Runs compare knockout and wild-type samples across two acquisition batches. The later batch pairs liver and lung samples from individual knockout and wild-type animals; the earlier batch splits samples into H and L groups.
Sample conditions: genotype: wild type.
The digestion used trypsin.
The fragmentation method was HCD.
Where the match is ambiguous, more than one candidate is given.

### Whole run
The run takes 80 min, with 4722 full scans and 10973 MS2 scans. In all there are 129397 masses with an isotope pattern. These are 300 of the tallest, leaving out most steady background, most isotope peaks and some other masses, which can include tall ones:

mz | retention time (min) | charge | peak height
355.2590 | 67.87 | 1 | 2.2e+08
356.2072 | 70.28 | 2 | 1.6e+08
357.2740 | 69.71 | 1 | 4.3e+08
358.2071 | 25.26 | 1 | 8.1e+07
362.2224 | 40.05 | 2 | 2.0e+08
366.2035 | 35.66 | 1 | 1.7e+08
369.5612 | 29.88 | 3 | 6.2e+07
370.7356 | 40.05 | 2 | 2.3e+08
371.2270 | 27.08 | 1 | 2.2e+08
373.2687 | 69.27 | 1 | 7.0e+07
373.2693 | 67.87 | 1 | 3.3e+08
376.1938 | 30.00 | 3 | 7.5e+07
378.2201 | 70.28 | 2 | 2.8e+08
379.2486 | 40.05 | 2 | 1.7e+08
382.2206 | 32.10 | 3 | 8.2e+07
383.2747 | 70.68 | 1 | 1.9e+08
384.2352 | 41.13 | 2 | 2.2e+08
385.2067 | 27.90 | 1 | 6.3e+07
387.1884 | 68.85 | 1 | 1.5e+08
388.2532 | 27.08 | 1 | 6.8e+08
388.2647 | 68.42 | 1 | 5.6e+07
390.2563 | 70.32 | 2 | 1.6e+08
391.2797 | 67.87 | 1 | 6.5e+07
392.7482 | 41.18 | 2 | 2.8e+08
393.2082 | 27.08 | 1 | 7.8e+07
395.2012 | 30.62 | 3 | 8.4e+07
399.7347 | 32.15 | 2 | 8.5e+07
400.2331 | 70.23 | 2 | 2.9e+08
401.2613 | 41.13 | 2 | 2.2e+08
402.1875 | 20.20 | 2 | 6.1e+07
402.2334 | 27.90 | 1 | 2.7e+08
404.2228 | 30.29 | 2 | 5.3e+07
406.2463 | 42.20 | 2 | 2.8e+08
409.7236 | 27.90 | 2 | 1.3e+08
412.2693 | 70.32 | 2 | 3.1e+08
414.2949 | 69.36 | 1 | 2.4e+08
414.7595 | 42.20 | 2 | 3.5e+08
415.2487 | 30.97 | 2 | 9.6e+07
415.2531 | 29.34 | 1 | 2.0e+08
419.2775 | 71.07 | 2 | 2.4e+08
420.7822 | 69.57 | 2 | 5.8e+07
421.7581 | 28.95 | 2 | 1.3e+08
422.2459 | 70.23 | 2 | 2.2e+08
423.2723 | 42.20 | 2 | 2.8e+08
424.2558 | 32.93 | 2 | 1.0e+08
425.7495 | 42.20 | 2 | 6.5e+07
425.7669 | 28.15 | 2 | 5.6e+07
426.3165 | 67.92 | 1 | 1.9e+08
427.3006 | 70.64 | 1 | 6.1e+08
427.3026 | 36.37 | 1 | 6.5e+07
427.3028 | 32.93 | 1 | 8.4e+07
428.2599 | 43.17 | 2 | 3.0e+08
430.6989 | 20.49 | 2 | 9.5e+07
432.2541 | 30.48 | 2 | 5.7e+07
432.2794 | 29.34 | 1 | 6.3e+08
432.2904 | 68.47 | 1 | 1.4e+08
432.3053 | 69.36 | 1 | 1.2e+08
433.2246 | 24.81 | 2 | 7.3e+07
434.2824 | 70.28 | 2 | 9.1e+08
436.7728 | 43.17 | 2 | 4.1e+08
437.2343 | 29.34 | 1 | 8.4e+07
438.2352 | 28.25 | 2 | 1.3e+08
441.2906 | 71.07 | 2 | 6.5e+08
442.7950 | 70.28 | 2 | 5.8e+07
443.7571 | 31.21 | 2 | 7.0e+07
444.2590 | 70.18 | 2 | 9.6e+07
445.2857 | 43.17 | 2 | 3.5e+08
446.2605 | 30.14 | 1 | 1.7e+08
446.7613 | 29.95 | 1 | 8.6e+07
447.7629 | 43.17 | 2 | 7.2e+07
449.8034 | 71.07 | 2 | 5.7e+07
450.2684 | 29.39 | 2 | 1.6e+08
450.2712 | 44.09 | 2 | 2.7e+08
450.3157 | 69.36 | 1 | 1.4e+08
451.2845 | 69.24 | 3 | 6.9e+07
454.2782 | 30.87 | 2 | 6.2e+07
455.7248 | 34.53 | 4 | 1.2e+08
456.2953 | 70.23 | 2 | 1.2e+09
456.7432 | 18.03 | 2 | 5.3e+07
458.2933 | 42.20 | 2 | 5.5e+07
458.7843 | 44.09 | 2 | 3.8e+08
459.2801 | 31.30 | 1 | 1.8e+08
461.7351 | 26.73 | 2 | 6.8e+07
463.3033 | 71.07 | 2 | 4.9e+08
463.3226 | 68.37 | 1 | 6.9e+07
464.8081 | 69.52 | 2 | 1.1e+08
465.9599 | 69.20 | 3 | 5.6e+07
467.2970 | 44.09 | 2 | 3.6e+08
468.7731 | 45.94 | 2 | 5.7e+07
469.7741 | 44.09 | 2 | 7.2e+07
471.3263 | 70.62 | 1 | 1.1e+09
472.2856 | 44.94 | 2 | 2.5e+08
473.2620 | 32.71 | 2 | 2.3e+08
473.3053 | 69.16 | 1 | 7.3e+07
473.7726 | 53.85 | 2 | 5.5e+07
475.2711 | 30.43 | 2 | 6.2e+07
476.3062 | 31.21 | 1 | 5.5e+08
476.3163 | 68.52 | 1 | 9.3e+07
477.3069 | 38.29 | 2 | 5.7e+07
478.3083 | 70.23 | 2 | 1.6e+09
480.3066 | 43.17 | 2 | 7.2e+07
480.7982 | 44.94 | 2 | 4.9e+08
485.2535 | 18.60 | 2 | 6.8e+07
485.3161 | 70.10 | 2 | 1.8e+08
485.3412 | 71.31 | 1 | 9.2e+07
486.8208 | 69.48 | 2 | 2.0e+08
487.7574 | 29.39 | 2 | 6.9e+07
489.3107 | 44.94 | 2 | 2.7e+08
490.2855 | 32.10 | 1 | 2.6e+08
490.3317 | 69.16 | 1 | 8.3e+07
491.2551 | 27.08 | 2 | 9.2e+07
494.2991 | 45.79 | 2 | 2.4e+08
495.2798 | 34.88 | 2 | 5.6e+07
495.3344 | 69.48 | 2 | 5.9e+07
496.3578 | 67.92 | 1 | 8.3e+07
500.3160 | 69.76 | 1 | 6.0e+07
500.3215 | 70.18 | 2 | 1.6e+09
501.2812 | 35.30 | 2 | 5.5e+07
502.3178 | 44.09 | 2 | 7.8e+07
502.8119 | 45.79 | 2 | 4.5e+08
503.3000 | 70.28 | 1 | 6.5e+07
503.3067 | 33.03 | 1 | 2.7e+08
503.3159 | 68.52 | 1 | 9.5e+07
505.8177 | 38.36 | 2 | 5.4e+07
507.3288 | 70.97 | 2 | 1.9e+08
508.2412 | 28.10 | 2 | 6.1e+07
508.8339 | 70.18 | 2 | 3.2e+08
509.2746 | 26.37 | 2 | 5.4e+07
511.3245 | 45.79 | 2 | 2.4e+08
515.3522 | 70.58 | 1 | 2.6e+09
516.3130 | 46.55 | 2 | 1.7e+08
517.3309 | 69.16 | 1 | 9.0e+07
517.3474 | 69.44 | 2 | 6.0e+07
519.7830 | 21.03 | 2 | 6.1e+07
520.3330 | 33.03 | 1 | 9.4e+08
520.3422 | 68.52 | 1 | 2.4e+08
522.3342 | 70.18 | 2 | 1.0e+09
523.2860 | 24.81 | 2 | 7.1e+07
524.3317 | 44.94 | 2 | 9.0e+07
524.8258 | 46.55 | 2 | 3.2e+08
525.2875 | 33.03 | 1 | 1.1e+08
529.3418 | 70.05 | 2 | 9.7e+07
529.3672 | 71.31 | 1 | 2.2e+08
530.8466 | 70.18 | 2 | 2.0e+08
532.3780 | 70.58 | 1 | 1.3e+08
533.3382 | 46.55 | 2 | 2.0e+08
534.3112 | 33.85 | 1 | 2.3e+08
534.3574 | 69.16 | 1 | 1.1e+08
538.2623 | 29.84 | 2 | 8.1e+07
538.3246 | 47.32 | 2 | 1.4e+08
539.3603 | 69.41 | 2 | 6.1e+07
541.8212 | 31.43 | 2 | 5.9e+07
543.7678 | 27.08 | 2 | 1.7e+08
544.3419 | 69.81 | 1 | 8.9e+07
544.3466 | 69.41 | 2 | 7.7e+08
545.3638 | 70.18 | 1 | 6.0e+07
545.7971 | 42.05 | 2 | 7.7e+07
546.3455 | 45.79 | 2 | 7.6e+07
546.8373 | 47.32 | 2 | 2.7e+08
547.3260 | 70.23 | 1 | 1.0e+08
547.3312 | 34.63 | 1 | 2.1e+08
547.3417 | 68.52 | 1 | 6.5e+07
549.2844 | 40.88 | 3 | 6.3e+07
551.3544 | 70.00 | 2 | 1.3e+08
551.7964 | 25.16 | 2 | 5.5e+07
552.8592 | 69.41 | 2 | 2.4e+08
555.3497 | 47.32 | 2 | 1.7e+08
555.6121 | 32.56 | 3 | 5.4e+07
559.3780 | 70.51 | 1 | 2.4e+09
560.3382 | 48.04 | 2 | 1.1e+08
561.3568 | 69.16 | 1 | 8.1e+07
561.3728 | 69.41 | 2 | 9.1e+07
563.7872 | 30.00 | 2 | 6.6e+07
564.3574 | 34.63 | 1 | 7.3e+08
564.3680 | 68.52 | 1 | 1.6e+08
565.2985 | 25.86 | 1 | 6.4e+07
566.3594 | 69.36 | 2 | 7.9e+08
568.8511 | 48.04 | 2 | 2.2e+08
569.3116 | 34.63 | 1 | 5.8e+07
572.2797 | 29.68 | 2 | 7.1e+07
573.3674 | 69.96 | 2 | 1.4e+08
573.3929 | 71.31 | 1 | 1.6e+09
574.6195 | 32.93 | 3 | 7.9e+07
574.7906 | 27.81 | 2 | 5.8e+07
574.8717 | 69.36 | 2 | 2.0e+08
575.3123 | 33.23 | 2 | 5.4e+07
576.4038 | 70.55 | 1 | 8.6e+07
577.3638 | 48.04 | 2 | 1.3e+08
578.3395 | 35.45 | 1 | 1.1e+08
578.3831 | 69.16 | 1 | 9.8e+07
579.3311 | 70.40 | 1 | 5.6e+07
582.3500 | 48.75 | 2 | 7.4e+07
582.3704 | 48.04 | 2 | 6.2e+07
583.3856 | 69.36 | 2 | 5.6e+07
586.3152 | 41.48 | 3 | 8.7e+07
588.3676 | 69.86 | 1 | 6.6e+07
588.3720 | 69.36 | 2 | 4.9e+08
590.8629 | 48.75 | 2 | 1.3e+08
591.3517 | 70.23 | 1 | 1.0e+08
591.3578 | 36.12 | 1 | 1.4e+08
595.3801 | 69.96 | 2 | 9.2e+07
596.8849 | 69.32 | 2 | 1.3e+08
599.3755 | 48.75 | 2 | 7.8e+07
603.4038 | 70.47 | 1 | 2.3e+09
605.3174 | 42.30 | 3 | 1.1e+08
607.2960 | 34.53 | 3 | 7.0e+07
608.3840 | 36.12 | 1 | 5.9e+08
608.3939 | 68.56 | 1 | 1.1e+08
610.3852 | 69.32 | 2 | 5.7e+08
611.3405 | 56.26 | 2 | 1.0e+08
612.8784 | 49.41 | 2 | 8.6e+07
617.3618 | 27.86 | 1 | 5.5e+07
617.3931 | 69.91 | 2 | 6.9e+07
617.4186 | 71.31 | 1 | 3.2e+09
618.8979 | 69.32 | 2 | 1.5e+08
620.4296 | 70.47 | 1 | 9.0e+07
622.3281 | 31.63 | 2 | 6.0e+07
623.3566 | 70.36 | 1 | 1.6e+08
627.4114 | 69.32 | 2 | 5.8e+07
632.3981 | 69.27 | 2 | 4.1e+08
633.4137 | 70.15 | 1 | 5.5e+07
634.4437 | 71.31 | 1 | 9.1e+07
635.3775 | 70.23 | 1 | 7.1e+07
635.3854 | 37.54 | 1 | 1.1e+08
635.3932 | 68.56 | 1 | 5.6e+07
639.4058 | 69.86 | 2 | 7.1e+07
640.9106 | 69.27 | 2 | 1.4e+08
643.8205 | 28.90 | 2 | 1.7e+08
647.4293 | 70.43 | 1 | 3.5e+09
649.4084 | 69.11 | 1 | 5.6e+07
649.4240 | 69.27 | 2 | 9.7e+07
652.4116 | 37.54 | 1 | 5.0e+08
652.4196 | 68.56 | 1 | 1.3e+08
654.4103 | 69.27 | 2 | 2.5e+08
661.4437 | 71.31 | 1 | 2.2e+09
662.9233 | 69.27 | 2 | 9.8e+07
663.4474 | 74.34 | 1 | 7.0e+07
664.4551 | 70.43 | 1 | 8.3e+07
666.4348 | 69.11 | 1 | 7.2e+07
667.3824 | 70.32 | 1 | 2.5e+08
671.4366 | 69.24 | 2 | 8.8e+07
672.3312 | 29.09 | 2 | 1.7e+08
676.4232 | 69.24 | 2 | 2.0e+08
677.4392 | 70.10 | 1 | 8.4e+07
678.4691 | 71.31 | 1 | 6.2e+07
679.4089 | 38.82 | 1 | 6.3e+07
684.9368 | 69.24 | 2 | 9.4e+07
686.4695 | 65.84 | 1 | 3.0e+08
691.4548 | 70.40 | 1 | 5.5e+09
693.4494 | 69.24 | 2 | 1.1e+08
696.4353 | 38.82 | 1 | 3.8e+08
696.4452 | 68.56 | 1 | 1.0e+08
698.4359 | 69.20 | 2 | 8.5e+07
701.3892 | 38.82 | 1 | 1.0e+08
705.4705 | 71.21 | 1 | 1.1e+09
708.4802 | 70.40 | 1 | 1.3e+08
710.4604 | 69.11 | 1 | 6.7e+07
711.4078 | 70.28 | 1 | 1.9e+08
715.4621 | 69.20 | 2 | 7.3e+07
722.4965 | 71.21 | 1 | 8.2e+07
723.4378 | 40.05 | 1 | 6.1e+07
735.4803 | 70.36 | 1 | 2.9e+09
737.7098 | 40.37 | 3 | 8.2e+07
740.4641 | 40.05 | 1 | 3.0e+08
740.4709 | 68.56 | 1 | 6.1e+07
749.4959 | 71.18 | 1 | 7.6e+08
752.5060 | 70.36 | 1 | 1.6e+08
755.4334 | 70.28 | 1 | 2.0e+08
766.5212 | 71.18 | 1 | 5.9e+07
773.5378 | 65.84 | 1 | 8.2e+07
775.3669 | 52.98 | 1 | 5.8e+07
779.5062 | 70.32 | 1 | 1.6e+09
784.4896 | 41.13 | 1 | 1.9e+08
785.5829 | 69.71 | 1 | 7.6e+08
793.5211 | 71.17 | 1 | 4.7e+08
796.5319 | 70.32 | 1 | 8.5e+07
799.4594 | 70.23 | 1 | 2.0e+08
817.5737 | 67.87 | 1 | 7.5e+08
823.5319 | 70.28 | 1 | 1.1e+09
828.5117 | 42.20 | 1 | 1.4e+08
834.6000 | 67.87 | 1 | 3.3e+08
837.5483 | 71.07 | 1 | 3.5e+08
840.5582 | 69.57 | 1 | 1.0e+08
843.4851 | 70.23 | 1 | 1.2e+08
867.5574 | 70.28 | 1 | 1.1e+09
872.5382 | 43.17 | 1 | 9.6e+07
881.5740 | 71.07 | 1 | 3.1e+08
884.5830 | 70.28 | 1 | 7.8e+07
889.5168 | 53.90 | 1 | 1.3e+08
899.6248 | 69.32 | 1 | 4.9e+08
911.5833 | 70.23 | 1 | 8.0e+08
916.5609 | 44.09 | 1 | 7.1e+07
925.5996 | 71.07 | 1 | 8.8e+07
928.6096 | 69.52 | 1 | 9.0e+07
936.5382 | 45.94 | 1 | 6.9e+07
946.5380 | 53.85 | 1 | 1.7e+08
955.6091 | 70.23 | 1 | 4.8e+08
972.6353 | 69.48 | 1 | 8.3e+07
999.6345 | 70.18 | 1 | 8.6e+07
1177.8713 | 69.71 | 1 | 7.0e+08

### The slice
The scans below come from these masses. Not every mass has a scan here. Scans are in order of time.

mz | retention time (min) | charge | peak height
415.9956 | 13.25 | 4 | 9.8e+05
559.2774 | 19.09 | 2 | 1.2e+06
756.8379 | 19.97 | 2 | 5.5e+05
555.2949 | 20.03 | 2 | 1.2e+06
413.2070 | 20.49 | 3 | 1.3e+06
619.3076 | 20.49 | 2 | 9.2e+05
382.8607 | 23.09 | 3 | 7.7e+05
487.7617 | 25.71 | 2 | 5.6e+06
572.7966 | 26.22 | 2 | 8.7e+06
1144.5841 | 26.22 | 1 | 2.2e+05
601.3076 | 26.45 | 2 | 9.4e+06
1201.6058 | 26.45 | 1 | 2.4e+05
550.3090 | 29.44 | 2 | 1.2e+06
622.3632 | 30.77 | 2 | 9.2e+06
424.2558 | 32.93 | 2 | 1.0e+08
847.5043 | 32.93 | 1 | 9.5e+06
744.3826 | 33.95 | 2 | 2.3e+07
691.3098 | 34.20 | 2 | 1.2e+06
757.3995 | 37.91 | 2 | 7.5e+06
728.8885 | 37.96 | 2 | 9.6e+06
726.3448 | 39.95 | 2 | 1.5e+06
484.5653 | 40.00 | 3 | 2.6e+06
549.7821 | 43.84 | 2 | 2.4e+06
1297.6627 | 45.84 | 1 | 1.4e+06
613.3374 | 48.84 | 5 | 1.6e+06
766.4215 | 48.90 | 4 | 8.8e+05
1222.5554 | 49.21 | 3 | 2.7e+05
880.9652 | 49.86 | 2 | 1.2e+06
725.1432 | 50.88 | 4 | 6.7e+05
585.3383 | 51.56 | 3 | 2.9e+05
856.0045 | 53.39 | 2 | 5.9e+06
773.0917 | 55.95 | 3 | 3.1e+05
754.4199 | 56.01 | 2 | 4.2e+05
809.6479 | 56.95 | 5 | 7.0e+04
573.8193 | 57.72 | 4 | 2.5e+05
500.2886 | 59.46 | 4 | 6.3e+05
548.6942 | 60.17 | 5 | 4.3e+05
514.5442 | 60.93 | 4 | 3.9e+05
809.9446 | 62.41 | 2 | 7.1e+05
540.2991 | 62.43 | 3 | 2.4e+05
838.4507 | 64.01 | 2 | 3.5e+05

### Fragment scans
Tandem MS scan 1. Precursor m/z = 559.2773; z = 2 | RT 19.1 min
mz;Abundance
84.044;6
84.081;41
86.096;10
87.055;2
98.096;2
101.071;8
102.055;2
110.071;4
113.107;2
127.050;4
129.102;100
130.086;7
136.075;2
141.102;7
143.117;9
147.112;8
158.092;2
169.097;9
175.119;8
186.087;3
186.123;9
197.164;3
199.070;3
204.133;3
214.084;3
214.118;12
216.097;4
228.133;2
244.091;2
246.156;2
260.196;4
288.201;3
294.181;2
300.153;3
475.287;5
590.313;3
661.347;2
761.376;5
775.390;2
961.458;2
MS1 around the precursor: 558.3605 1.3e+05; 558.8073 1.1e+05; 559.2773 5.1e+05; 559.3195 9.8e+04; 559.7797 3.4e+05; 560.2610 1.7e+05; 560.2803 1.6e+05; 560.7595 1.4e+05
Ranked matches: {"[+57.0215]-VGENADSQIK": "90%"}
Peak annotations:
imm(E-H2O) 84.044
imm(K-NH3) 84.081
imm(L/I) 86.096
imm(N) 87.055
imm(Q) 101.071
imm(E) 102.055
a1 129.102
y1-NH3 130.086
y1 147.112
int NA-CO 158.092
int NA 186.087
a2 186.123
b2 214.118
int SQ 216.097
int EN 244.091
y2 260.196
y4 475.287
y5 590.313
y6 661.347
y7 775.390
y9 961.458

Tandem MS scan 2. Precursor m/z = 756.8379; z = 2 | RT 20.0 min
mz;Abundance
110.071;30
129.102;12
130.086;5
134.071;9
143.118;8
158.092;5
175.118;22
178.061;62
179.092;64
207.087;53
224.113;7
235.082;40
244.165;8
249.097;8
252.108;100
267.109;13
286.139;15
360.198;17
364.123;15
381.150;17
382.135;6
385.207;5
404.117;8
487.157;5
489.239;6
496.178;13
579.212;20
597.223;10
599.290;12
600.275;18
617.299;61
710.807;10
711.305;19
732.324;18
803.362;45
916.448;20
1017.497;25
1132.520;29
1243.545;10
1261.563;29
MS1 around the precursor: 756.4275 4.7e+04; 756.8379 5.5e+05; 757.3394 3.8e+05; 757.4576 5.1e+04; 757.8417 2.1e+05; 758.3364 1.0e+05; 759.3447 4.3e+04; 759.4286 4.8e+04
Ranked matches: {"[+57.0215]-GHEDTIADQEANR": "65%", "GH[+57.0215]EDTIADQEANR": "10%"}
The site of the modification is ambiguous.
Peak annotations for the first candidate:
imm(H) 110.071
y1-NH3 158.092
y1 175.118
a2 224.113
int HE-H2O 249.097
b2 252.108
int HE 267.109
y3 360.198
int HED-H2O 364.123
b3 381.150
int HED 382.135
y4 489.239
b4 496.178
b5-H2O 579.212
b5 597.223
y5-H2O 599.290
y5-NH3 600.275
y5 617.299
y6 732.324
y7 803.362
y8 916.448
y9 1017.497
y10 1132.520
y11-H2O 1243.545
y11 1261.563

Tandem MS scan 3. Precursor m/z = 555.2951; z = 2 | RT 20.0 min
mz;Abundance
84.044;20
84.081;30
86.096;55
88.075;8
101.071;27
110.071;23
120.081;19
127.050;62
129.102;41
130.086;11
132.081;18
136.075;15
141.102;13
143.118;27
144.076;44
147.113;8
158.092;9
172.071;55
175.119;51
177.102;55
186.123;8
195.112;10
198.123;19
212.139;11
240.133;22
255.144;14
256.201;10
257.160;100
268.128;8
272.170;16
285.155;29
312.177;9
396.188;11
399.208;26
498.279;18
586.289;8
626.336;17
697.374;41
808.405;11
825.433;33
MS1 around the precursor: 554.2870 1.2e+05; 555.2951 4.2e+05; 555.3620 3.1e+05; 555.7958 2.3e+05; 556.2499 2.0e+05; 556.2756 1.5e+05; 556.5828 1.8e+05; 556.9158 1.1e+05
Ranked matches: {"[+57.0215]-NLQAQVSHR": "80%"}
Peak annotations:
imm(Q-NH3) 84.044
imm(L/I) 86.096
imm(Q) 101.071
imm(H) 110.071
a1 144.076
y1-NH3 158.092
b1 172.071
y1 175.119
a2 257.160
b2-NH3 268.128
b2 285.155
y2 312.177
b3-NH3 396.188
y3 399.208
y4 498.279
y5 626.336
y6 697.374
y7-NH3 808.405
y7 825.433

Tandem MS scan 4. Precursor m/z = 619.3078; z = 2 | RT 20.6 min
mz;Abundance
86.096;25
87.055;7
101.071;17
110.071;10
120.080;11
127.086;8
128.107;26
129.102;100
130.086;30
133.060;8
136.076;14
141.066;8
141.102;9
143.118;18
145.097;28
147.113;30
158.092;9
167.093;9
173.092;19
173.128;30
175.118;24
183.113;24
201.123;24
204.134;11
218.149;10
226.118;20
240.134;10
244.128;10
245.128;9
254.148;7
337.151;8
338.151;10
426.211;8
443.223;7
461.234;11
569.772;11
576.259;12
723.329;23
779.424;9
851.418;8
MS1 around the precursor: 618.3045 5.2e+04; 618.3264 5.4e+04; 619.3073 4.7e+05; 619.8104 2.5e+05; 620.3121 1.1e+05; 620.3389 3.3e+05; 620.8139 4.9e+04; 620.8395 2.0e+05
Ranked matches: {"VTADKFDENAK": "99%"}
Peak annotations:
imm(N) 87.055
imm(F) 120.080
y1-H2O 129.102
y1-NH3 130.086
y1 147.113
a2 173.128
b2-H2O 183.113
b2 201.123
y2 218.149
b3-H2O 254.148
y7++ 426.211
y4-H2O 443.223
y4 461.234
y10++ 569.772
y5 576.259
y6 723.329
y7 851.418

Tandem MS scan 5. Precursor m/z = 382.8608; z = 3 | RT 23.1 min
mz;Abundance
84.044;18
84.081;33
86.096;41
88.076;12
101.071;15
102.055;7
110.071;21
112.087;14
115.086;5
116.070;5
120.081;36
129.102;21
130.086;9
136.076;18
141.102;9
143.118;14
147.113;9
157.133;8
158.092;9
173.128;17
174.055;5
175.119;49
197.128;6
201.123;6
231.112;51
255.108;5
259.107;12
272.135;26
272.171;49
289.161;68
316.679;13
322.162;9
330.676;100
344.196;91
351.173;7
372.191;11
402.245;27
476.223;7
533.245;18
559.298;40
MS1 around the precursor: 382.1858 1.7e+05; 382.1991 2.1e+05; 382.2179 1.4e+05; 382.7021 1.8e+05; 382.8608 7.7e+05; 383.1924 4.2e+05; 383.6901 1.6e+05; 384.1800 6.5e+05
Ranked matches: {"[+57.0215]-RFDGVQDPR": "55%"}
Peak annotations:
imm(Q-NH3) 84.044
imm(Q) 101.071
imm(R-NH3) 112.087
imm(F) 120.081
y1-NH3 158.092
y1 175.119
y2 272.171
b3 476.223
b4 533.245

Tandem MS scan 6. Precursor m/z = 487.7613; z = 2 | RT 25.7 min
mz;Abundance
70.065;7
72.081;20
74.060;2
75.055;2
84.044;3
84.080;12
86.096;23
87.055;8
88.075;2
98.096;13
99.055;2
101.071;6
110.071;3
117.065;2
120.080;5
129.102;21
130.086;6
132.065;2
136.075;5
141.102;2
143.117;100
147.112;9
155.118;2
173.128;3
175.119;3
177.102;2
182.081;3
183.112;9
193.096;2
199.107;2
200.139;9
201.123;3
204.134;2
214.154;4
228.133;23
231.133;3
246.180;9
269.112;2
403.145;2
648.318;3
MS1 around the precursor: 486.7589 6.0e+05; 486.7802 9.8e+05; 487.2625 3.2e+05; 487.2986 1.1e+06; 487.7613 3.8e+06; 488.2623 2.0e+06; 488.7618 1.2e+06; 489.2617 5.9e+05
Ranked matches: {"[+57.0215]-LGVTADDVK": "60%"}
Peak annotations:
imm(V) 72.081
imm(T) 74.060
imm(K-NH3) 84.080
imm(L/I) 86.096
y1-H2O 129.102
y1-NH3 130.086
a1 143.117
y1 147.112
int VT-CO 173.128
int VT-H2O 183.112
a2 200.139
int VT 201.123
b2 228.133
y2 246.180
int TADD 403.145
y6 648.318

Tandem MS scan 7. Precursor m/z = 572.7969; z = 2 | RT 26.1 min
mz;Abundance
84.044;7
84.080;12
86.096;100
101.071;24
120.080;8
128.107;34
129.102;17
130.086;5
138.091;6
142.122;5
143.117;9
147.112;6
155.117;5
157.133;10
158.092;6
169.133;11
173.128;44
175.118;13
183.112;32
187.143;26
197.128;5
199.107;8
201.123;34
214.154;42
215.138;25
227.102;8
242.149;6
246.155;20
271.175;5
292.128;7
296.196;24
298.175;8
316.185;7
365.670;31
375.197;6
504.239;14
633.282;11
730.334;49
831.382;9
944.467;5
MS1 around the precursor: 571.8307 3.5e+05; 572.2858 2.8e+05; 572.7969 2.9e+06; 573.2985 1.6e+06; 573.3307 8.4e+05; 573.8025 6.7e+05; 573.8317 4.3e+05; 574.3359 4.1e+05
Ranked matches: {"VTLTPEEEAR": "99%"}
Peak annotations:
imm(E-H2O) 84.044
imm(L/I) 86.096
y1-NH3 158.092
a2 173.128
y1 175.118
b2-H2O 183.112
int TL-CO 187.143
int TL-H2O 197.128
int TP 199.107
b2 201.123
int TL 215.138
int PE 227.102
y2 246.155
b3-H2O 296.196
int TLT-H2O 298.175
int TLT 316.185
y6++ 365.670
y3 375.197
y4 504.239
y5 633.282
y6 730.334
y7 831.382
y8 944.467

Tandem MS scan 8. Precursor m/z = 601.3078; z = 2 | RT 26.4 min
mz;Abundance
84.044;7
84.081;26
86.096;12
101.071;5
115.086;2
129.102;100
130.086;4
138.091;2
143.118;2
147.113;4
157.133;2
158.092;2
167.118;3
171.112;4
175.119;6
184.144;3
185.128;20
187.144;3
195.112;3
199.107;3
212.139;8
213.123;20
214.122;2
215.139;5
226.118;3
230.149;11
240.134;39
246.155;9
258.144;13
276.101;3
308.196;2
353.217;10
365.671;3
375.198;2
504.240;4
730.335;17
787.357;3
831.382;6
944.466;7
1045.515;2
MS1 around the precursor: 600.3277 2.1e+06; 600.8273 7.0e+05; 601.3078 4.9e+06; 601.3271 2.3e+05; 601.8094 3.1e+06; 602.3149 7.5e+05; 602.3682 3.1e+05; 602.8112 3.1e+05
Relative to scan 7, the neutral mass is about 57.02 Da heavier. Shared peaks include that scan's y1, y2, y3, y4, y6, y6++, y7 and y8. Moved by the same mass: that scan's b2 to 258.144.
Ranked matches: {"[+57.0215]-VTLTPEEEAR": "90%"}
Peak annotations:
imm(E-H2O) 84.044
imm(L/I) 86.096
a1 129.102
y1-NH3 158.092
int TP-CO 171.112
y1 175.119
int TL-CO 187.144
int TP 199.107
int TL 215.139
a2 230.149
b2-H2O 240.134
y2 246.155
b2 258.144
b3-H2O 353.217
y6++ 365.671
y3 375.198
y4 504.240
y6 730.335
y7 831.382
y8 944.466
y9 1045.515

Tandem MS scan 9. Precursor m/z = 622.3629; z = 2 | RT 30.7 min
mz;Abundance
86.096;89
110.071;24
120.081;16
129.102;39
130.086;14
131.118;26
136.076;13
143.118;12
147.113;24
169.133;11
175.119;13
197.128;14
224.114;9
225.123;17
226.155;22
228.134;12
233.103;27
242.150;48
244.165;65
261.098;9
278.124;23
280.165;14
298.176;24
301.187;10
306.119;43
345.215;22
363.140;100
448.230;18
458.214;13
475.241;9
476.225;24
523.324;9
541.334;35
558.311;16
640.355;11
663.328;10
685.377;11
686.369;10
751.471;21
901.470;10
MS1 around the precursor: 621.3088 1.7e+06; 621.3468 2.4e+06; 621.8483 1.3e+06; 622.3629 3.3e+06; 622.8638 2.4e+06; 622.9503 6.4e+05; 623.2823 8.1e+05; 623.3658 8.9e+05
Ranked matches: {"QH[+57.0215]GIPIPVTPK": "70%"}
Peak annotations:
imm(L/I) 86.096
imm(H) 110.071
y1-H2O 129.102
y1-NH3 130.086
y1 147.113
int PV-CO 169.133
int PV 197.128
y2-H2O 226.155
y2 244.165
int PVT-H2O 280.165
int PVT 298.176
b2-NH3 306.119
y3 345.215
b3-NH3 363.140
b4-H2O 475.241
b4-NH3 476.225
y5-H2O 523.324
y5 541.334
b6-H2O 685.377
y7 751.471

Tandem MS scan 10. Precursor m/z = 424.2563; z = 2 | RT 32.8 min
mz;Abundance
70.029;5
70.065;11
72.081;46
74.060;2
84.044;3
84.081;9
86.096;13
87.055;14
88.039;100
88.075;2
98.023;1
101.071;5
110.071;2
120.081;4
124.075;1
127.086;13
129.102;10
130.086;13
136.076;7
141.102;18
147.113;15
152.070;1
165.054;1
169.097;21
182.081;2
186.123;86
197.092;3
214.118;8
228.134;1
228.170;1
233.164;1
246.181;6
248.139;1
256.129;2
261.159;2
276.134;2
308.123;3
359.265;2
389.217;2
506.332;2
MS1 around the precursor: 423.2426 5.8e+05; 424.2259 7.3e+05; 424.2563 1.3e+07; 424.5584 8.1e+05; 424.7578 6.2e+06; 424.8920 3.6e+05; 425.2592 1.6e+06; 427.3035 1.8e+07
Ranked matches: {"NVQFLVK": "85%"}
Peak annotations:
imm(V) 72.081
imm(Q-NH3) 84.044
imm(K-NH3) 84.081
imm(L/I) 86.096
a1 87.055
imm(Q) 101.071
imm(F) 120.081
y1-H2O 129.102
y1-NH3 130.086
y1 147.113
a2 186.123
b2-NH3 197.092
b2 214.118
int VQ 228.134
y2-H2O 228.170
int FL-CO 233.164
y2 246.181
int QF-CO 248.139
int FL 261.159
int QF 276.134
y3 359.265
int QFL 389.217
y4 506.332

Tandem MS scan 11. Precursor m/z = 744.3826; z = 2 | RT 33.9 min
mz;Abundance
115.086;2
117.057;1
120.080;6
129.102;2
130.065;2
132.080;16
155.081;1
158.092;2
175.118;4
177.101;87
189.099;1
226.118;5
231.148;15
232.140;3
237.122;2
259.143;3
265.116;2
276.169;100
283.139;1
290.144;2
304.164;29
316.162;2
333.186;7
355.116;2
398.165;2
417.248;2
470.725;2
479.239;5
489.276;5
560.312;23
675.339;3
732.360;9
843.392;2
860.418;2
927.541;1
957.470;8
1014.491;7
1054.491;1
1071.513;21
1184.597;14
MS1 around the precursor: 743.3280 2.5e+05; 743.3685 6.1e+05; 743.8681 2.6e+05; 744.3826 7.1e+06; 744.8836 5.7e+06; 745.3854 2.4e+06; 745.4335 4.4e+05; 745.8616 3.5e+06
Ranked matches: no peptide assigned

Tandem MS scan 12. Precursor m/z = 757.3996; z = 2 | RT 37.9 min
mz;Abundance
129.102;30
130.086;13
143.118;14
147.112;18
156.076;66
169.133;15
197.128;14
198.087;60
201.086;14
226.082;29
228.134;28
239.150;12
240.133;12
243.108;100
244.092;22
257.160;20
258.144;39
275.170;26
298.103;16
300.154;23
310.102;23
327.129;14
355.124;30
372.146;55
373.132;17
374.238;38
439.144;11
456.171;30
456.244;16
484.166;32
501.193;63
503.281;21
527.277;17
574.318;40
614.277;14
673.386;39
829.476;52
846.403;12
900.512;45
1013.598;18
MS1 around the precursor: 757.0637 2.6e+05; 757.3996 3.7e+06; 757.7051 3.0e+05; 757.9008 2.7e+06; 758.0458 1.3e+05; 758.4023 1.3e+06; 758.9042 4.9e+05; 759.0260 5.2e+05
Ranked matches: {"[+57.0215]-ANEELAGVVAEVQK": "65%"}
Peak annotations:
y1-H2O 129.102
y1-NH3 130.086
y1 147.112
int AE 201.086
b2-NH3 226.082
int VQ 228.134
b2 243.108
int NE 244.092
y2-H2O 257.160
y2-NH3 258.144
y2 275.170
int VAE 300.154
b3-NH3 355.124
b3 372.146
int NEE 373.132
y3 374.238
b4-NH3 484.166
b4 501.193
y4 503.281
y5 574.318
b5 614.277
y6 673.386
y8 829.476
y9 900.512
y10 1013.598

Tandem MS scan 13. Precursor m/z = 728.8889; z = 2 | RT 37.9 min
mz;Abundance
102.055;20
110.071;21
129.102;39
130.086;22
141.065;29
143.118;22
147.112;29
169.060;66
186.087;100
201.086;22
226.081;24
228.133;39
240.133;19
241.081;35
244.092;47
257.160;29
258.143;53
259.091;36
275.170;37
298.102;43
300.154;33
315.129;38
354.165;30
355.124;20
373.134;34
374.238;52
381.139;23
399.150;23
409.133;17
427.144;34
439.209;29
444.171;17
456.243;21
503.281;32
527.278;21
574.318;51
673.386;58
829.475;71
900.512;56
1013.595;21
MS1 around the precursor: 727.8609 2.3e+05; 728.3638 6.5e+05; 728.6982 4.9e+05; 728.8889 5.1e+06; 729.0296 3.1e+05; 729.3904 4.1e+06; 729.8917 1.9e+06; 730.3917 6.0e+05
Ranked matches: {"ANEELAGVVAEVQK": "99%"}
Peak annotations:
imm(E) 102.055
y1-H2O 129.102
y1-NH3 130.086
y1 147.112
b2-NH3 169.060
b2 186.087
int AE 201.086
int NE-H2O 226.081
int VQ 228.133
int EE-H2O 241.081
int NE 244.092
y2-H2O 257.160
y2-NH3 258.143
int EE 259.091
y2 275.170
b3-NH3 298.102
int VAE 300.154
b3 315.129
int NEE-H2O 355.124
int NEE 373.134
y3 374.238
b4-NH3 427.144
b4 444.171
y4 503.281
y5 574.318
y6 673.386
y8 829.475
y9 900.512
y10 1013.595

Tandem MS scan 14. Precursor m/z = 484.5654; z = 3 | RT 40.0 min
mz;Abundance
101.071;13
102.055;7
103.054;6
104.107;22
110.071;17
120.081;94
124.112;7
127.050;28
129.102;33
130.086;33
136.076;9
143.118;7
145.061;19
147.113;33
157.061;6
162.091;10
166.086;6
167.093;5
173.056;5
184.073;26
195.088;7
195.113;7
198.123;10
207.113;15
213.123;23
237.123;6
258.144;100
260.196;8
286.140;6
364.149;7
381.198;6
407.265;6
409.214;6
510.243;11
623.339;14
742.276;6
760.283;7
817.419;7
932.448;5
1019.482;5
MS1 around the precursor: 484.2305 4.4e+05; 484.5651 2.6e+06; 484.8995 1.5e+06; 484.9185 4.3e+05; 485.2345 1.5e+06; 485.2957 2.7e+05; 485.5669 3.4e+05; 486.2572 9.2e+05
Ranked matches: {"[+57.0215]-DLFSDGHSEFLK": "85%"}
Peak annotations:
imm(E) 102.055
imm(H) 110.071
imm(F) 120.081
y1-H2O 129.102
y1-NH3 130.086
a1 145.061
y1 147.113
int GH-CO 167.093
b1 173.056
int GH 195.088
a2 258.144
y2 260.196
b2 286.140
int SEF 364.149
y3 407.265
y7++ 409.214
y9++ 510.243
y5 623.339
y7 817.419
y8 932.448
y9 1019.482

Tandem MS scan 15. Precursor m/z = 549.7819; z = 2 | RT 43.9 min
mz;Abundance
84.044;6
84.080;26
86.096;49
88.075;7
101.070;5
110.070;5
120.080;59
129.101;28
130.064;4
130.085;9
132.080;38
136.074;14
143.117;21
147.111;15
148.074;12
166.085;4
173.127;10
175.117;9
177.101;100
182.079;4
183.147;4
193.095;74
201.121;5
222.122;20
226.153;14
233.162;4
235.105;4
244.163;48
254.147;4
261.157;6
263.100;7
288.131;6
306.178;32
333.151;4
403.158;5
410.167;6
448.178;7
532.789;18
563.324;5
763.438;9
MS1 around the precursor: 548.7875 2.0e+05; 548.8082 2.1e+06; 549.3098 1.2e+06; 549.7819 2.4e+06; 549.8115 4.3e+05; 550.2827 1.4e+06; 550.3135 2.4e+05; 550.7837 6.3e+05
Ranked matches: {"[+57.0215]-FQDFFIPK": "30%"}
Peak annotations:
imm(Q-NH3) 84.044
imm(K-NH3) 84.080
imm(L/I) 86.096
imm(Q) 101.070
imm(F) 120.080
y1-H2O 129.101
y1-NH3 130.085
y1 147.111
a1 177.101
y2-H2O 226.153
y2 244.163
int FI 261.157
b2 333.151
b3 448.178

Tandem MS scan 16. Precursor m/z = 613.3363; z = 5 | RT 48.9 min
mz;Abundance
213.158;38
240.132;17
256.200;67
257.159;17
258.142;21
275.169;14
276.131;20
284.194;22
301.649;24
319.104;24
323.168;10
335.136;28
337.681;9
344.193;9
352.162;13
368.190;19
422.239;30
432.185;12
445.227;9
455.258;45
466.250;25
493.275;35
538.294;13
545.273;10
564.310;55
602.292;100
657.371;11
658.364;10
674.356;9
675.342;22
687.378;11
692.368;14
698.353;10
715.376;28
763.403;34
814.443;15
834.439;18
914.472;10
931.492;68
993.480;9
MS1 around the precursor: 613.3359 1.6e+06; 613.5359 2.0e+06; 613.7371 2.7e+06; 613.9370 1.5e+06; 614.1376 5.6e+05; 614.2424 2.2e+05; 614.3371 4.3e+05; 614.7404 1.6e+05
Ranked matches: {"[+57.0215]-LLGNM[+15.9949]IVIVLGHHLGKDFTPAAQAAFQK": "40%"}
Peak annotations:
int IV 213.158
int PAA 240.132
a2 256.200
y2-H2O 257.159
y2-NH3 258.142
y2 275.169
int FQ 276.131
b2 284.194
int GNM[+15.9949] 319.104
int PAAQ 368.190
y3 422.239
int LGNM[+15.9949] 432.185
int LGHH 445.227
b4 455.258
y9++ 466.250
y4 493.275
b5-CH4SO 538.294
y5 564.310
b5 602.292
y6-NH3 675.342
a6 687.378
y6 692.368
b6-NH3 698.353
b6 715.376
y7 763.403
b7 814.443
y8 834.439
y9-NH3 914.472
y9 931.492

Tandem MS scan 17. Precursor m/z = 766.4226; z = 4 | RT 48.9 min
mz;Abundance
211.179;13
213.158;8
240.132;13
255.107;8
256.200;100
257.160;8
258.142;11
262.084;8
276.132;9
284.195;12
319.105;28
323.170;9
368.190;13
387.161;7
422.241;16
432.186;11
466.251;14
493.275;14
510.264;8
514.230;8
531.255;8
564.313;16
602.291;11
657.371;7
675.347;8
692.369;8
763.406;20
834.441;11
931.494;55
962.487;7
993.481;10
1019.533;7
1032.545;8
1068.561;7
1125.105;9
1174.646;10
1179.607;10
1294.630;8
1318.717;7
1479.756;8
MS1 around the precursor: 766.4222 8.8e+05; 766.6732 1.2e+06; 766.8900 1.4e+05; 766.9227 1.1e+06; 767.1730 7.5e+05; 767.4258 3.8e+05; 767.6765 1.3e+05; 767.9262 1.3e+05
Ranked matches: {"[+57.0215]-LLGNM[+15.9949]IVIVLGHHLGKDFTPAAQAAFQK": "70%"}
Peak annotations:
int IV 213.158
int PAA 240.132
a2 256.200
y2-H2O 257.160
y2-NH3 258.142
int NM[+15.9949] 262.084
int FQ 276.132
b2 284.195
int GNM[+15.9949] 319.105
int PAAQ 368.190
y3 422.241
int LGNM[+15.9949] 432.186
y9++ 466.251
y4 493.275
int PAAQAA 510.264
y5 564.313
b5 602.291
y6-NH3 675.347
y6 692.369
y7 763.406
y8 834.441
y9 931.494
y18++ 962.487
y10 1032.545
y20++ 1068.561
y21++ 1125.105
y22++ 1174.646
y11 1179.607
y12 1294.630
y14 1479.756

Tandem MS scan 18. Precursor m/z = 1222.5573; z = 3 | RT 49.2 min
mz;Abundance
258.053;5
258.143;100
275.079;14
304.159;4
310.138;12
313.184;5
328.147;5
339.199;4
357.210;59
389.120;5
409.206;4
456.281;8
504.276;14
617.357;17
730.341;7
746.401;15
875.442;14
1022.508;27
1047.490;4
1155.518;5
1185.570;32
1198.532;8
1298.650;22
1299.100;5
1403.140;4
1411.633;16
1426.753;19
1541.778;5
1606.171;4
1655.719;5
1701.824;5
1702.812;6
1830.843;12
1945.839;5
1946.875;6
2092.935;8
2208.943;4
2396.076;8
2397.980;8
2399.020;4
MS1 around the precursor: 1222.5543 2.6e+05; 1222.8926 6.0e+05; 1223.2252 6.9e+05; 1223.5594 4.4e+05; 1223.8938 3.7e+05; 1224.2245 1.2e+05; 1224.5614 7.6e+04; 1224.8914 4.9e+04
Ranked matches: {"[+57.0215]-TVVVNC[+57.0215]NPETVSTDFDEC[+57.0215]DKLYFEELSLER": "70%"}
Peak annotations:
b2 258.143
int NC[+57.0215] 275.079
y2 304.159
int PET-H2O 310.138
int VVN 313.184
int PET 328.147
b3-H2O 339.199
b3 357.210
int NC[+57.0215]N 389.120
b4 456.281
y4 504.276
y5 617.357
b6 730.341
y6 746.401
y7 875.442
y8 1022.508
y9 1185.570
y19++ 1198.532
y10 1298.650
y23++ 1411.633
y11 1426.753
y12 1541.778
y13 1701.824
y14 1830.843
y16 2092.935

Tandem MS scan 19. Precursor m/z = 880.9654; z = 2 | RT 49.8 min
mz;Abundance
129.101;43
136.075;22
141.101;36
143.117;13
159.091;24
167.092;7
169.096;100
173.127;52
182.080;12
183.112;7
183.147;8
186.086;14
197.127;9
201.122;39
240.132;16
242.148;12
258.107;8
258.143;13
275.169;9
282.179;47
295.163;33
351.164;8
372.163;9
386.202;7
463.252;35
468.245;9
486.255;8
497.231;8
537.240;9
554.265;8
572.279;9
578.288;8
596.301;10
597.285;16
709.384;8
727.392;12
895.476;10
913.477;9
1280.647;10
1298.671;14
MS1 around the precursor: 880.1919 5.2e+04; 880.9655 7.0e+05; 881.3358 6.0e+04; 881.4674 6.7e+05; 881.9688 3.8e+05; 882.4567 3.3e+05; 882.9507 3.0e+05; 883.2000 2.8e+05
Ranked matches: {"SLGQWLQEEKVPAIY": "99%"}
Peak annotations:
imm(Y) 136.075
int PA-CO 141.101
imm(W) 159.091
int PA 169.096
a2 173.127
y1 182.080
b2-H2O 183.112
int GQ 186.086
int VP 197.127
b2 201.122
b3-H2O 240.132
int LQ 242.148
int QE 258.107
b3 258.143
int PAI 282.179
y2 295.163
int GQW 372.163
b4 386.202
y4 463.252
int EEKV 486.255
b5-H2O 554.265
b5 572.279
b11-H2O 1280.647
b11 1298.671

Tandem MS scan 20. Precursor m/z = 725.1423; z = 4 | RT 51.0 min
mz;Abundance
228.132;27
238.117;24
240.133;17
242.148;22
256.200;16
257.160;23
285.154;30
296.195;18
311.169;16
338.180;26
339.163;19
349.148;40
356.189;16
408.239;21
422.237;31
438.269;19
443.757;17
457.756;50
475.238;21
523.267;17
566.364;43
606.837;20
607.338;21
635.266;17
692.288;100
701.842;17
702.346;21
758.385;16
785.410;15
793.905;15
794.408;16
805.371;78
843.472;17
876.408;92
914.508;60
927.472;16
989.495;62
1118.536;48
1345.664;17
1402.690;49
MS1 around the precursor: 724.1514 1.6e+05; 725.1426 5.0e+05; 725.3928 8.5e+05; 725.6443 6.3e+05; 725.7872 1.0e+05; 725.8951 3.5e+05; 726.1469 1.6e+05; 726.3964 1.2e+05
Ranked matches: {"[+57.0215]-YQKPVVAAIQGVALGGGLELALGC[+57.0215]HYR": "65%"}
Peak annotations:
int GVA 228.132
int IQ 242.148
int QK 257.160
int QGV 285.154
int PVV 296.195
y2 338.180
b2 349.148
int QGVA 356.189
b7++ 422.237
int PVVAA 438.269
b8++ 457.756
y3 475.238
b11++ 606.837
b11++ M+1 607.338
y4 635.266
y5 692.288
y13++ 701.842
y13++ M+1 702.346
y14++ 758.385
y15++ 793.905
y15++ M+1 794.408
y6 805.371
b7 843.472
y7 876.408
b8 914.508
y18-NH3++ 927.472
y8 989.495
y9 1118.536
y12 1345.664
y13 1402.690

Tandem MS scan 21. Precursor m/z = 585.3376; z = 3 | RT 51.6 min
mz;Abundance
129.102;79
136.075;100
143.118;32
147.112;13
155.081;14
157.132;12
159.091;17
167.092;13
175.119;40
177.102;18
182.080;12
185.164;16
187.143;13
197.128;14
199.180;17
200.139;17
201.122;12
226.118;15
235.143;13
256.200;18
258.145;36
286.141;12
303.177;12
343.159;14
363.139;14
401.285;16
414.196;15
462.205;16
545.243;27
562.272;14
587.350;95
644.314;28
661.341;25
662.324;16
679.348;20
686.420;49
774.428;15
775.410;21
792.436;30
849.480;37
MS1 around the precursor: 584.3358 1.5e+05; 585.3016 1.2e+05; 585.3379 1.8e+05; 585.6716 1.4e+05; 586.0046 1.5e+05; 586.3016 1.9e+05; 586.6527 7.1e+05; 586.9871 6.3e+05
Ranked matches: {"QH[+57.0215]GVTVILYVGEILR": "55%", "[+57.0215]-QHGVTVILYVGEILR": "20%"}
The site of the modification is ambiguous.
Peak annotations for the first candidate:
imm(Y) 136.075
y1 175.119
int VT 201.122
int GVT 258.145
int VGE 286.141
b3-NH3 363.139
y3 401.285
b4-NH3 462.205
b5-H2O 562.272
y5 587.350
b6-H2O 661.341
b6-NH3 662.324
b6 679.348
y6 686.420
b7-H2O 774.428
b7-NH3 775.410
b7 792.436
y7 849.480

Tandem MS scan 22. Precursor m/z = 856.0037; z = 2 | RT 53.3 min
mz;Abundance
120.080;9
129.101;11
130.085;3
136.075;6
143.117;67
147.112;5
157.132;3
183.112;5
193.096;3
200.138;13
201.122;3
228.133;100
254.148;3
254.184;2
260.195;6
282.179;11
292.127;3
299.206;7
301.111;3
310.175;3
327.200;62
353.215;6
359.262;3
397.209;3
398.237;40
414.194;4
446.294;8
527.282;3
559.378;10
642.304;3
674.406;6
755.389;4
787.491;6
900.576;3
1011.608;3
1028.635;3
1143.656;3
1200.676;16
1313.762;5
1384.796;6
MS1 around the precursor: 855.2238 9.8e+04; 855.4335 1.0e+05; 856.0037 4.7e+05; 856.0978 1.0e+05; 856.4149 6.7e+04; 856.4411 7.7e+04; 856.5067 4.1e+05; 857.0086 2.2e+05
Ranked matches: {"[+57.0215]-IGVAIGDQILDLSVIK": "75%"}
Peak annotations:
y1-H2O 129.101
y1-NH3 130.085
a1 143.117
y1 147.112
int LS-H2O 183.112
a2 200.138
int LS 201.122
b2 228.133
y2 260.195
a3 299.206
int GDQ 301.111
b3 327.200
y3 359.262
b4 398.237
int IGDQ 414.194
y4 446.294
y5 559.378
y6 674.406
y7 787.491
y8 900.576
y9-NH3 1011.608
y9 1028.635
y10 1143.656
y11 1200.676
y12 1313.762
y13 1384.796

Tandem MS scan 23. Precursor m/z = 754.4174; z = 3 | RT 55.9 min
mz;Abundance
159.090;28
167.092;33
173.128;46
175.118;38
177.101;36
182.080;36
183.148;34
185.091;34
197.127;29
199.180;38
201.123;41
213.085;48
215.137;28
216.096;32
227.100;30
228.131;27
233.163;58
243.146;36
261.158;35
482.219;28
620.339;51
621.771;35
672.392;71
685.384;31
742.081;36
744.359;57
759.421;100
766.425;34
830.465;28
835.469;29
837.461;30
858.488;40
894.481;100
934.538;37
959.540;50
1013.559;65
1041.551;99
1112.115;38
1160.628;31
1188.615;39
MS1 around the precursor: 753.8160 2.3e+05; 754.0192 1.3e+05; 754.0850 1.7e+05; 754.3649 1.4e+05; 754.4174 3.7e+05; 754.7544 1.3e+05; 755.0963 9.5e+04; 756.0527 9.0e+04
Ranked matches: {"ARVYYIAGFFLTVSPESVLK with an M+1 precursor": "90%"}
Peak annotations:
y4-NH3++ 215.137
y6 672.392
y7 759.421
b6 766.425
b7 837.461
y8 858.488
b8 894.481
y9 959.540
a9 1013.559
b9 1041.551
a10 1160.628
b10 1188.615

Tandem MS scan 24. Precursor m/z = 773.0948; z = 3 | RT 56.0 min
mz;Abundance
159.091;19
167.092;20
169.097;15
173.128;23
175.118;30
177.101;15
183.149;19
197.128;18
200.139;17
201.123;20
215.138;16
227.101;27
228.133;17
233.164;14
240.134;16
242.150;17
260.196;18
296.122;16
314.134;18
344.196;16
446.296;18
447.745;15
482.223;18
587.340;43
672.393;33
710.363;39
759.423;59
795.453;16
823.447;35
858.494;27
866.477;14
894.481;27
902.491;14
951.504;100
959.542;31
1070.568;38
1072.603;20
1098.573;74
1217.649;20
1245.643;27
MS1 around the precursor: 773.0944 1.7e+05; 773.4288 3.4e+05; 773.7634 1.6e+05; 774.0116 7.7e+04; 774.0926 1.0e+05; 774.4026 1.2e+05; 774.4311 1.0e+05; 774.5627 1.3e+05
Ranked matches: {"[+57.0215]-ARVYYIAGFFLTVSPESVLK": "55%"}
Peak annotations:
int TV-CO 173.128
int TV 201.123
y4-NH3++ 215.138
int PE 227.101
int IAG 242.150
y2 260.196
int SPE-H2O 296.122
int SPE 314.134
y4 446.296
b7++ 447.745
y6 672.393
b5 710.363
y7 759.423
y15-H2O++ 795.453
b6 823.447
y8 858.494
b7 894.481
b8 951.504
y9 959.542
b9 1098.573
a10 1217.649
b10 1245.643

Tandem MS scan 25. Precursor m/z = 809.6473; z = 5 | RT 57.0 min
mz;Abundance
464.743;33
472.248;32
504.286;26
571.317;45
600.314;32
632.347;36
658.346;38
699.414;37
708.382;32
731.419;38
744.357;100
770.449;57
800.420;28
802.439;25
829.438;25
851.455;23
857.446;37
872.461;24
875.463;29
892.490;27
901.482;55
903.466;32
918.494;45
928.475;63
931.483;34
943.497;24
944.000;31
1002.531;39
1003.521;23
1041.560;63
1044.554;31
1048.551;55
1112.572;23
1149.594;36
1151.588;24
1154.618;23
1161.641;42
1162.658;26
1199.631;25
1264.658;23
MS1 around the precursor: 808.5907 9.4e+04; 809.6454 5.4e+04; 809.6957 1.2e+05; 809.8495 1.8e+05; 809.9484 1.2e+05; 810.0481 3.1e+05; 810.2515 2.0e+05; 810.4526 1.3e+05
Ranked matches: no peptide assigned

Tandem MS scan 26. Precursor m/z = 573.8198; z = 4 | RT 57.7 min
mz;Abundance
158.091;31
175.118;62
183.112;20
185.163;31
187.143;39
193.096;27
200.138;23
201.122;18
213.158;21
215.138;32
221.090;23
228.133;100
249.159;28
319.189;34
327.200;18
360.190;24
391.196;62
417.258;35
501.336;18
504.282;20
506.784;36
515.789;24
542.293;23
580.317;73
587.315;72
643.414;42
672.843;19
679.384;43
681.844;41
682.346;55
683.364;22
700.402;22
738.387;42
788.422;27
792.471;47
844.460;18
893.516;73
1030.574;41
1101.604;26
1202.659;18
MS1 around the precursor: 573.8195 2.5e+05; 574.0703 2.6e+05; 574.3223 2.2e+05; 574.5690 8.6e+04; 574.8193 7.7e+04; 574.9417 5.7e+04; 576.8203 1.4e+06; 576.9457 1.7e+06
Ranked matches: {"[+57.0215]-LGYLTLVLC[+57.0215]TAHTLVYGGKR": "70%"}
Peak annotations:
y1-NH3 158.091
y1 175.118
int LV-CO 185.163
int LT-CO 187.143
int GY-CO 193.096
a2 200.138
int LV 213.158
int LT 215.138
int GY 221.090
b2 228.133
b3 391.196
y4 417.258
b4 504.282
y9-H2O++ 506.784
y9++ 515.789
y5 580.317
b5-H2O 587.315
y12-H2O++ 672.843
y6 679.384
y12++ 681.844
y12++ M+1 682.346
b6-H2O 700.402
y13++ 738.387
y7 792.471
y15++ 844.460
y8 893.516
y9 1030.574
y10 1101.604
y11 1202.659

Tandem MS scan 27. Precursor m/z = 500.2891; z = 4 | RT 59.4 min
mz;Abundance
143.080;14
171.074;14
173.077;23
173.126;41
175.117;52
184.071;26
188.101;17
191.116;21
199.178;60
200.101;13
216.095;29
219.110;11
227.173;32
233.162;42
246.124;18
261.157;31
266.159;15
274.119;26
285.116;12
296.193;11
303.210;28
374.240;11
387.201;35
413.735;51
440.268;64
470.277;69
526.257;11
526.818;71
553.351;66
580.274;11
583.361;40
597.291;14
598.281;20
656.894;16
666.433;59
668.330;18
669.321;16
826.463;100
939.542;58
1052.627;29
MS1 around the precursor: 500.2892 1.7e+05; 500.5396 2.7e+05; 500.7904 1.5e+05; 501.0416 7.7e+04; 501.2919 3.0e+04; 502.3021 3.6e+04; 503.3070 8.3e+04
Ranked matches: {"NTSLAGAAFLLLC[+57.0215]LLHKR": "99%"}
Peak annotations:
int AA 143.080
y1 175.117
a2 188.101
int AF-CO 191.116
int LL-CO 199.178
int AGA 200.101
b2 216.095
int AF 219.110
int LL 227.173
int FL-CO 233.162
int LC[+57.0215]-CO 246.124
int FL 261.157
int HK 266.159
int LC[+57.0215] 274.119
b3-H2O 285.116
y2 303.210
int FLL 374.240
int LLC[+57.0215] 387.201
y6++ 413.735
y3 440.268
y7++ 470.277
b6-H2O 526.257
y8++ 526.818
y4 553.351
y9++ 583.361
b7-H2O 597.291
b7-NH3 598.281
y10++ 656.894
y5 666.433
b8-H2O 668.330
y6 826.463
y7 939.542
y8 1052.627

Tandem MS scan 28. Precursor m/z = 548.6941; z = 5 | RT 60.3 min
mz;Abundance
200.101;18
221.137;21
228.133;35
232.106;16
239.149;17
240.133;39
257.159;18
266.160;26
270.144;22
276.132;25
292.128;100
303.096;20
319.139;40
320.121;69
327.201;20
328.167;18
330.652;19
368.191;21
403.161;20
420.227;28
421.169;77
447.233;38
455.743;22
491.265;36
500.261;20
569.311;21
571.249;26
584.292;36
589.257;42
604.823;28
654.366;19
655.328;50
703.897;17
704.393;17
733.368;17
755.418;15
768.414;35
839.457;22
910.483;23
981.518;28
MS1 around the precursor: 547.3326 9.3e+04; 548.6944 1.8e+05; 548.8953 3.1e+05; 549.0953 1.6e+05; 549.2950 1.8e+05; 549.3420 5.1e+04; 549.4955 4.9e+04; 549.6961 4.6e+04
Ranked matches: {"[+57.0215]-DFTPAAQAAFQKVVAGVAAALAHKYH": "75%"}
Peak annotations:
int AQ 200.101
int VAG 228.133
int PAA 240.133
int QK 257.159
int HK 266.160
int TPA 270.144
int FQ 276.132
a2 292.128
y2 319.139
b2 320.121
int VVAG 327.201
y5++ 328.167
int PAAQ 368.191
b3-H2O 403.161
y7++ 420.227
b3 421.169
y3 447.233
y8++ 455.743
y9++ 491.265
int AHKY 500.261
y11++ 569.311
b5-H2O 571.249
y4 584.292
b5 589.257
y12++ 604.823
y13++ 654.366
y5 655.328
y14++ 703.897
y14++ M+1 704.393
y6 768.414
y7 839.457
y8 910.483
y9 981.518

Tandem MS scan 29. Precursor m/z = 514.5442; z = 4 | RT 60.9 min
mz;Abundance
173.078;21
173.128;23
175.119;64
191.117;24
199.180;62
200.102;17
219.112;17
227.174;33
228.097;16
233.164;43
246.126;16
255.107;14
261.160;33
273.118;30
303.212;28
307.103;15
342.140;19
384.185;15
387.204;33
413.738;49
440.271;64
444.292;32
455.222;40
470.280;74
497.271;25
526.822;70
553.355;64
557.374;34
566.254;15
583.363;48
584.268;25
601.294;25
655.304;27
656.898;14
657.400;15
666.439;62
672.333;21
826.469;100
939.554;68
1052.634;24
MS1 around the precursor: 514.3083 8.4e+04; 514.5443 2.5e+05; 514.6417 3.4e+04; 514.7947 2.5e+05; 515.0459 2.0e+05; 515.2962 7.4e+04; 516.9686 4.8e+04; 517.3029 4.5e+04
Relative to scan 27, the neutral mass is about 57.02 Da heavier. Shared peaks include that scan's y6, y6++, y7, y7++, y8, y8++, y9++ and y10++. Shifted by that mass: scan 27's b2 to 273.118.
Ranked matches: {"[+57.0215]-NTSLAGAAFLLLC[+57.0215]LLHKR": "70%"}
Peak annotations:
y1 175.119
int AF-CO 191.117
int LL-CO 199.180
int AGA 200.102
int AF 219.112
int LL 227.174
int FL-CO 233.164
b2-H2O 255.107
int FL 261.160
b2 273.118
y2 303.212
b3-H2O 342.140
int LLC[+57.0215] 387.204
y6++ 413.738
y3 440.271
b4-H2O 455.222
y7++ 470.280
y8++ 526.822
y4 553.355
y9++ 583.363
b6-NH3 584.268
b6 601.294
b7-NH3 655.304
y10++ 656.898
y10++ M+1 657.400
y5 666.439
b7 672.333
y6 826.469
y7 939.554
y8 1052.634

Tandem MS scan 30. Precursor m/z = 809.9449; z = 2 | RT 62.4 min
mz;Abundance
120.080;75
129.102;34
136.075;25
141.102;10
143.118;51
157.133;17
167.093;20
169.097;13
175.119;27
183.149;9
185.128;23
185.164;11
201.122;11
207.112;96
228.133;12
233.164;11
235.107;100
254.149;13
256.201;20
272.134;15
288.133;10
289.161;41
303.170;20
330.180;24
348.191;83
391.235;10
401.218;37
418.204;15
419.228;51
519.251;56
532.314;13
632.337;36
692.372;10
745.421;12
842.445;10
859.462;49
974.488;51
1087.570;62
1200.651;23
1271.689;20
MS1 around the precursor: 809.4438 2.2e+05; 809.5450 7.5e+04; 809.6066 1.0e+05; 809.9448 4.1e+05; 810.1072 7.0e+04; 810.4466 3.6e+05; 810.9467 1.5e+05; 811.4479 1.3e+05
Ranked matches: {"SFIAILDNLLTENR": "99%"}
Peak annotations:
imm(F) 120.080
int IA-CO 157.133
y1 175.119
int IA 185.128
a2 207.112
int NL 228.133
b2 235.107
y2-NH3 272.134
y2 289.161
b3-H2O 330.180
b3 348.191
a4 391.235
b4-H2O 401.218
y3 418.204
b4 419.228
y4 519.251
b5 532.314
y5 632.337
y6 745.421
y7 859.462
y8 974.488
y9 1087.570
y10 1200.651
y11 1271.689

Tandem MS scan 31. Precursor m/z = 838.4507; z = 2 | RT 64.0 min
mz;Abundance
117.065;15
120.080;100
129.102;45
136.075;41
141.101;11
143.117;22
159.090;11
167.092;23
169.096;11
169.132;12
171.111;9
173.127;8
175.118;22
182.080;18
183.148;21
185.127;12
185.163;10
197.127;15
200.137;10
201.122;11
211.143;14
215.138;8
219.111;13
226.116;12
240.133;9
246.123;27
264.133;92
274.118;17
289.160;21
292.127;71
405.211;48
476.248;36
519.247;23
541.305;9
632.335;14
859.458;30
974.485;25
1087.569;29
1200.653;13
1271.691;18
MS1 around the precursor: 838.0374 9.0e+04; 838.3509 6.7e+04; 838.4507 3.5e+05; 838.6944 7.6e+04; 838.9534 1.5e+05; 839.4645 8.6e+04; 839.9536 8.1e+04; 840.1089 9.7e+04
Relative to scan 30, the neutral mass is about 57.01 Da heavier. Shared peaks include scan 30's y2, y4, y5, y7, y8, y9, y10 and y11. Moved by the same mass: scan 30's b2 to 292.127, b3 to 405.211, b4 to 476.248.
Ranked matches: {"[+57.0215]-SFIAILDNLLTENR": "75%"}
Peak annotations:
a1 117.065
imm(F) 120.080
y1 175.118
int IA 185.127
int LT-H2O 197.127
int LT 215.138
a2 264.133
b2-H2O 274.118
y2 289.160
b2 292.127
b3 405.211
b4 476.248
y4 519.247
y5 632.335
y7 859.458
y8 974.485
y9 1087.569
y10 1200.653
y11 1271.691

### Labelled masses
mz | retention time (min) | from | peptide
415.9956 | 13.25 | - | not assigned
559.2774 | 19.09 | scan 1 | [+57.0215]-VGENADSQIK
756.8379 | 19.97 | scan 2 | [+57.0215]-GHEDTIADQEANR (uncertain)
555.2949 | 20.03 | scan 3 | [+57.0215]-NLQAQVSHR (uncertain)
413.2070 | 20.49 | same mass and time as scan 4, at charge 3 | VTADKFDENAK
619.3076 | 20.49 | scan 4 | VTADKFDENAK
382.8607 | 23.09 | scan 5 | [+57.0215]-RFDGVQDPR (uncertain)
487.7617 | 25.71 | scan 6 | [+57.0215]-LGVTADDVK (uncertain)
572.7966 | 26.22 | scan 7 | VTLTPEEEAR
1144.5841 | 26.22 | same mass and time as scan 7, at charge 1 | VTLTPEEEAR
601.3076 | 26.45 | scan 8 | [+57.0215]-VTLTPEEEAR
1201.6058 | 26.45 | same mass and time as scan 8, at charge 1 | [+57.0215]-VTLTPEEEAR
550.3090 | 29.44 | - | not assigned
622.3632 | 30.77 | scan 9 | QH[+57.0215]GIPIPVTPK (uncertain)
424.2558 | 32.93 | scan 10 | NVQFLVK
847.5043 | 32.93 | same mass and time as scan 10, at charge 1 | NVQFLVK
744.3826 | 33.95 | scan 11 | not assigned
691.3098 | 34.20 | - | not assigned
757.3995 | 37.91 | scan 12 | [+57.0215]-ANEELAGVVAEVQK (uncertain)
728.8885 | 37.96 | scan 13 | ANEELAGVVAEVQK
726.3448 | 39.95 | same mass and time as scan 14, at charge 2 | [+57.0215]-DLFSDGHSEFLK
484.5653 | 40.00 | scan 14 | [+57.0215]-DLFSDGHSEFLK
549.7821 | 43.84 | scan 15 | [+57.0215]-FQDFFIPK (only a guess)
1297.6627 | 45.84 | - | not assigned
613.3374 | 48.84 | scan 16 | [+57.0215]-LLGNM[+15.9949]IVIVLGHHLGKDFTPAAQAAFQK (only a guess)
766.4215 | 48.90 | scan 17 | [+57.0215]-LLGNM[+15.9949]IVIVLGHHLGKDFTPAAQAAFQK (uncertain)
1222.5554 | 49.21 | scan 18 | [+57.0215]-TVVVNC[+57.0215]NPETVSTDFDEC[+57.0215]DKLYFEELSLER (uncertain)
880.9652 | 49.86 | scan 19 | SLGQWLQEEKVPAIY
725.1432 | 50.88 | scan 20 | [+57.0215]-YQKPVVAAIQGVALGGGLELALGC[+57.0215]HYR (uncertain)
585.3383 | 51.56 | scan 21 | QH[+57.0215]GVTVILYVGEILR (uncertain)
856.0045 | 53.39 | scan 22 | [+57.0215]-IGVAIGDQILDLSVIK (uncertain)
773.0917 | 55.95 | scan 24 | [+57.0215]-ARVYYIAGFFLTVSPESVLK (uncertain)
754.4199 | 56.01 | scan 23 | ARVYYIAGFFLTVSPESVLK with an M+1 precursor
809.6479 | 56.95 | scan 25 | not assigned
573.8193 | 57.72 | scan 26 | [+57.0215]-LGYLTLVLC[+57.0215]TAHTLVYGGKR (uncertain)
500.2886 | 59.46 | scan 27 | NTSLAGAAFLLLC[+57.0215]LLHKR
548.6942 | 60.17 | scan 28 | [+57.0215]-DFTPAAQAAFQKVVAGVAAALAHKYH (uncertain)
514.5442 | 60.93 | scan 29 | [+57.0215]-NTSLAGAAFLLLC[+57.0215]LLHKR (uncertain)
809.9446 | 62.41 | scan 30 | SFIAILDNLLTENR
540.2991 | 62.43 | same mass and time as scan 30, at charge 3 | SFIAILDNLLTENR
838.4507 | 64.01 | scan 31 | [+57.0215]-SFIAILDNLLTENR (uncertain)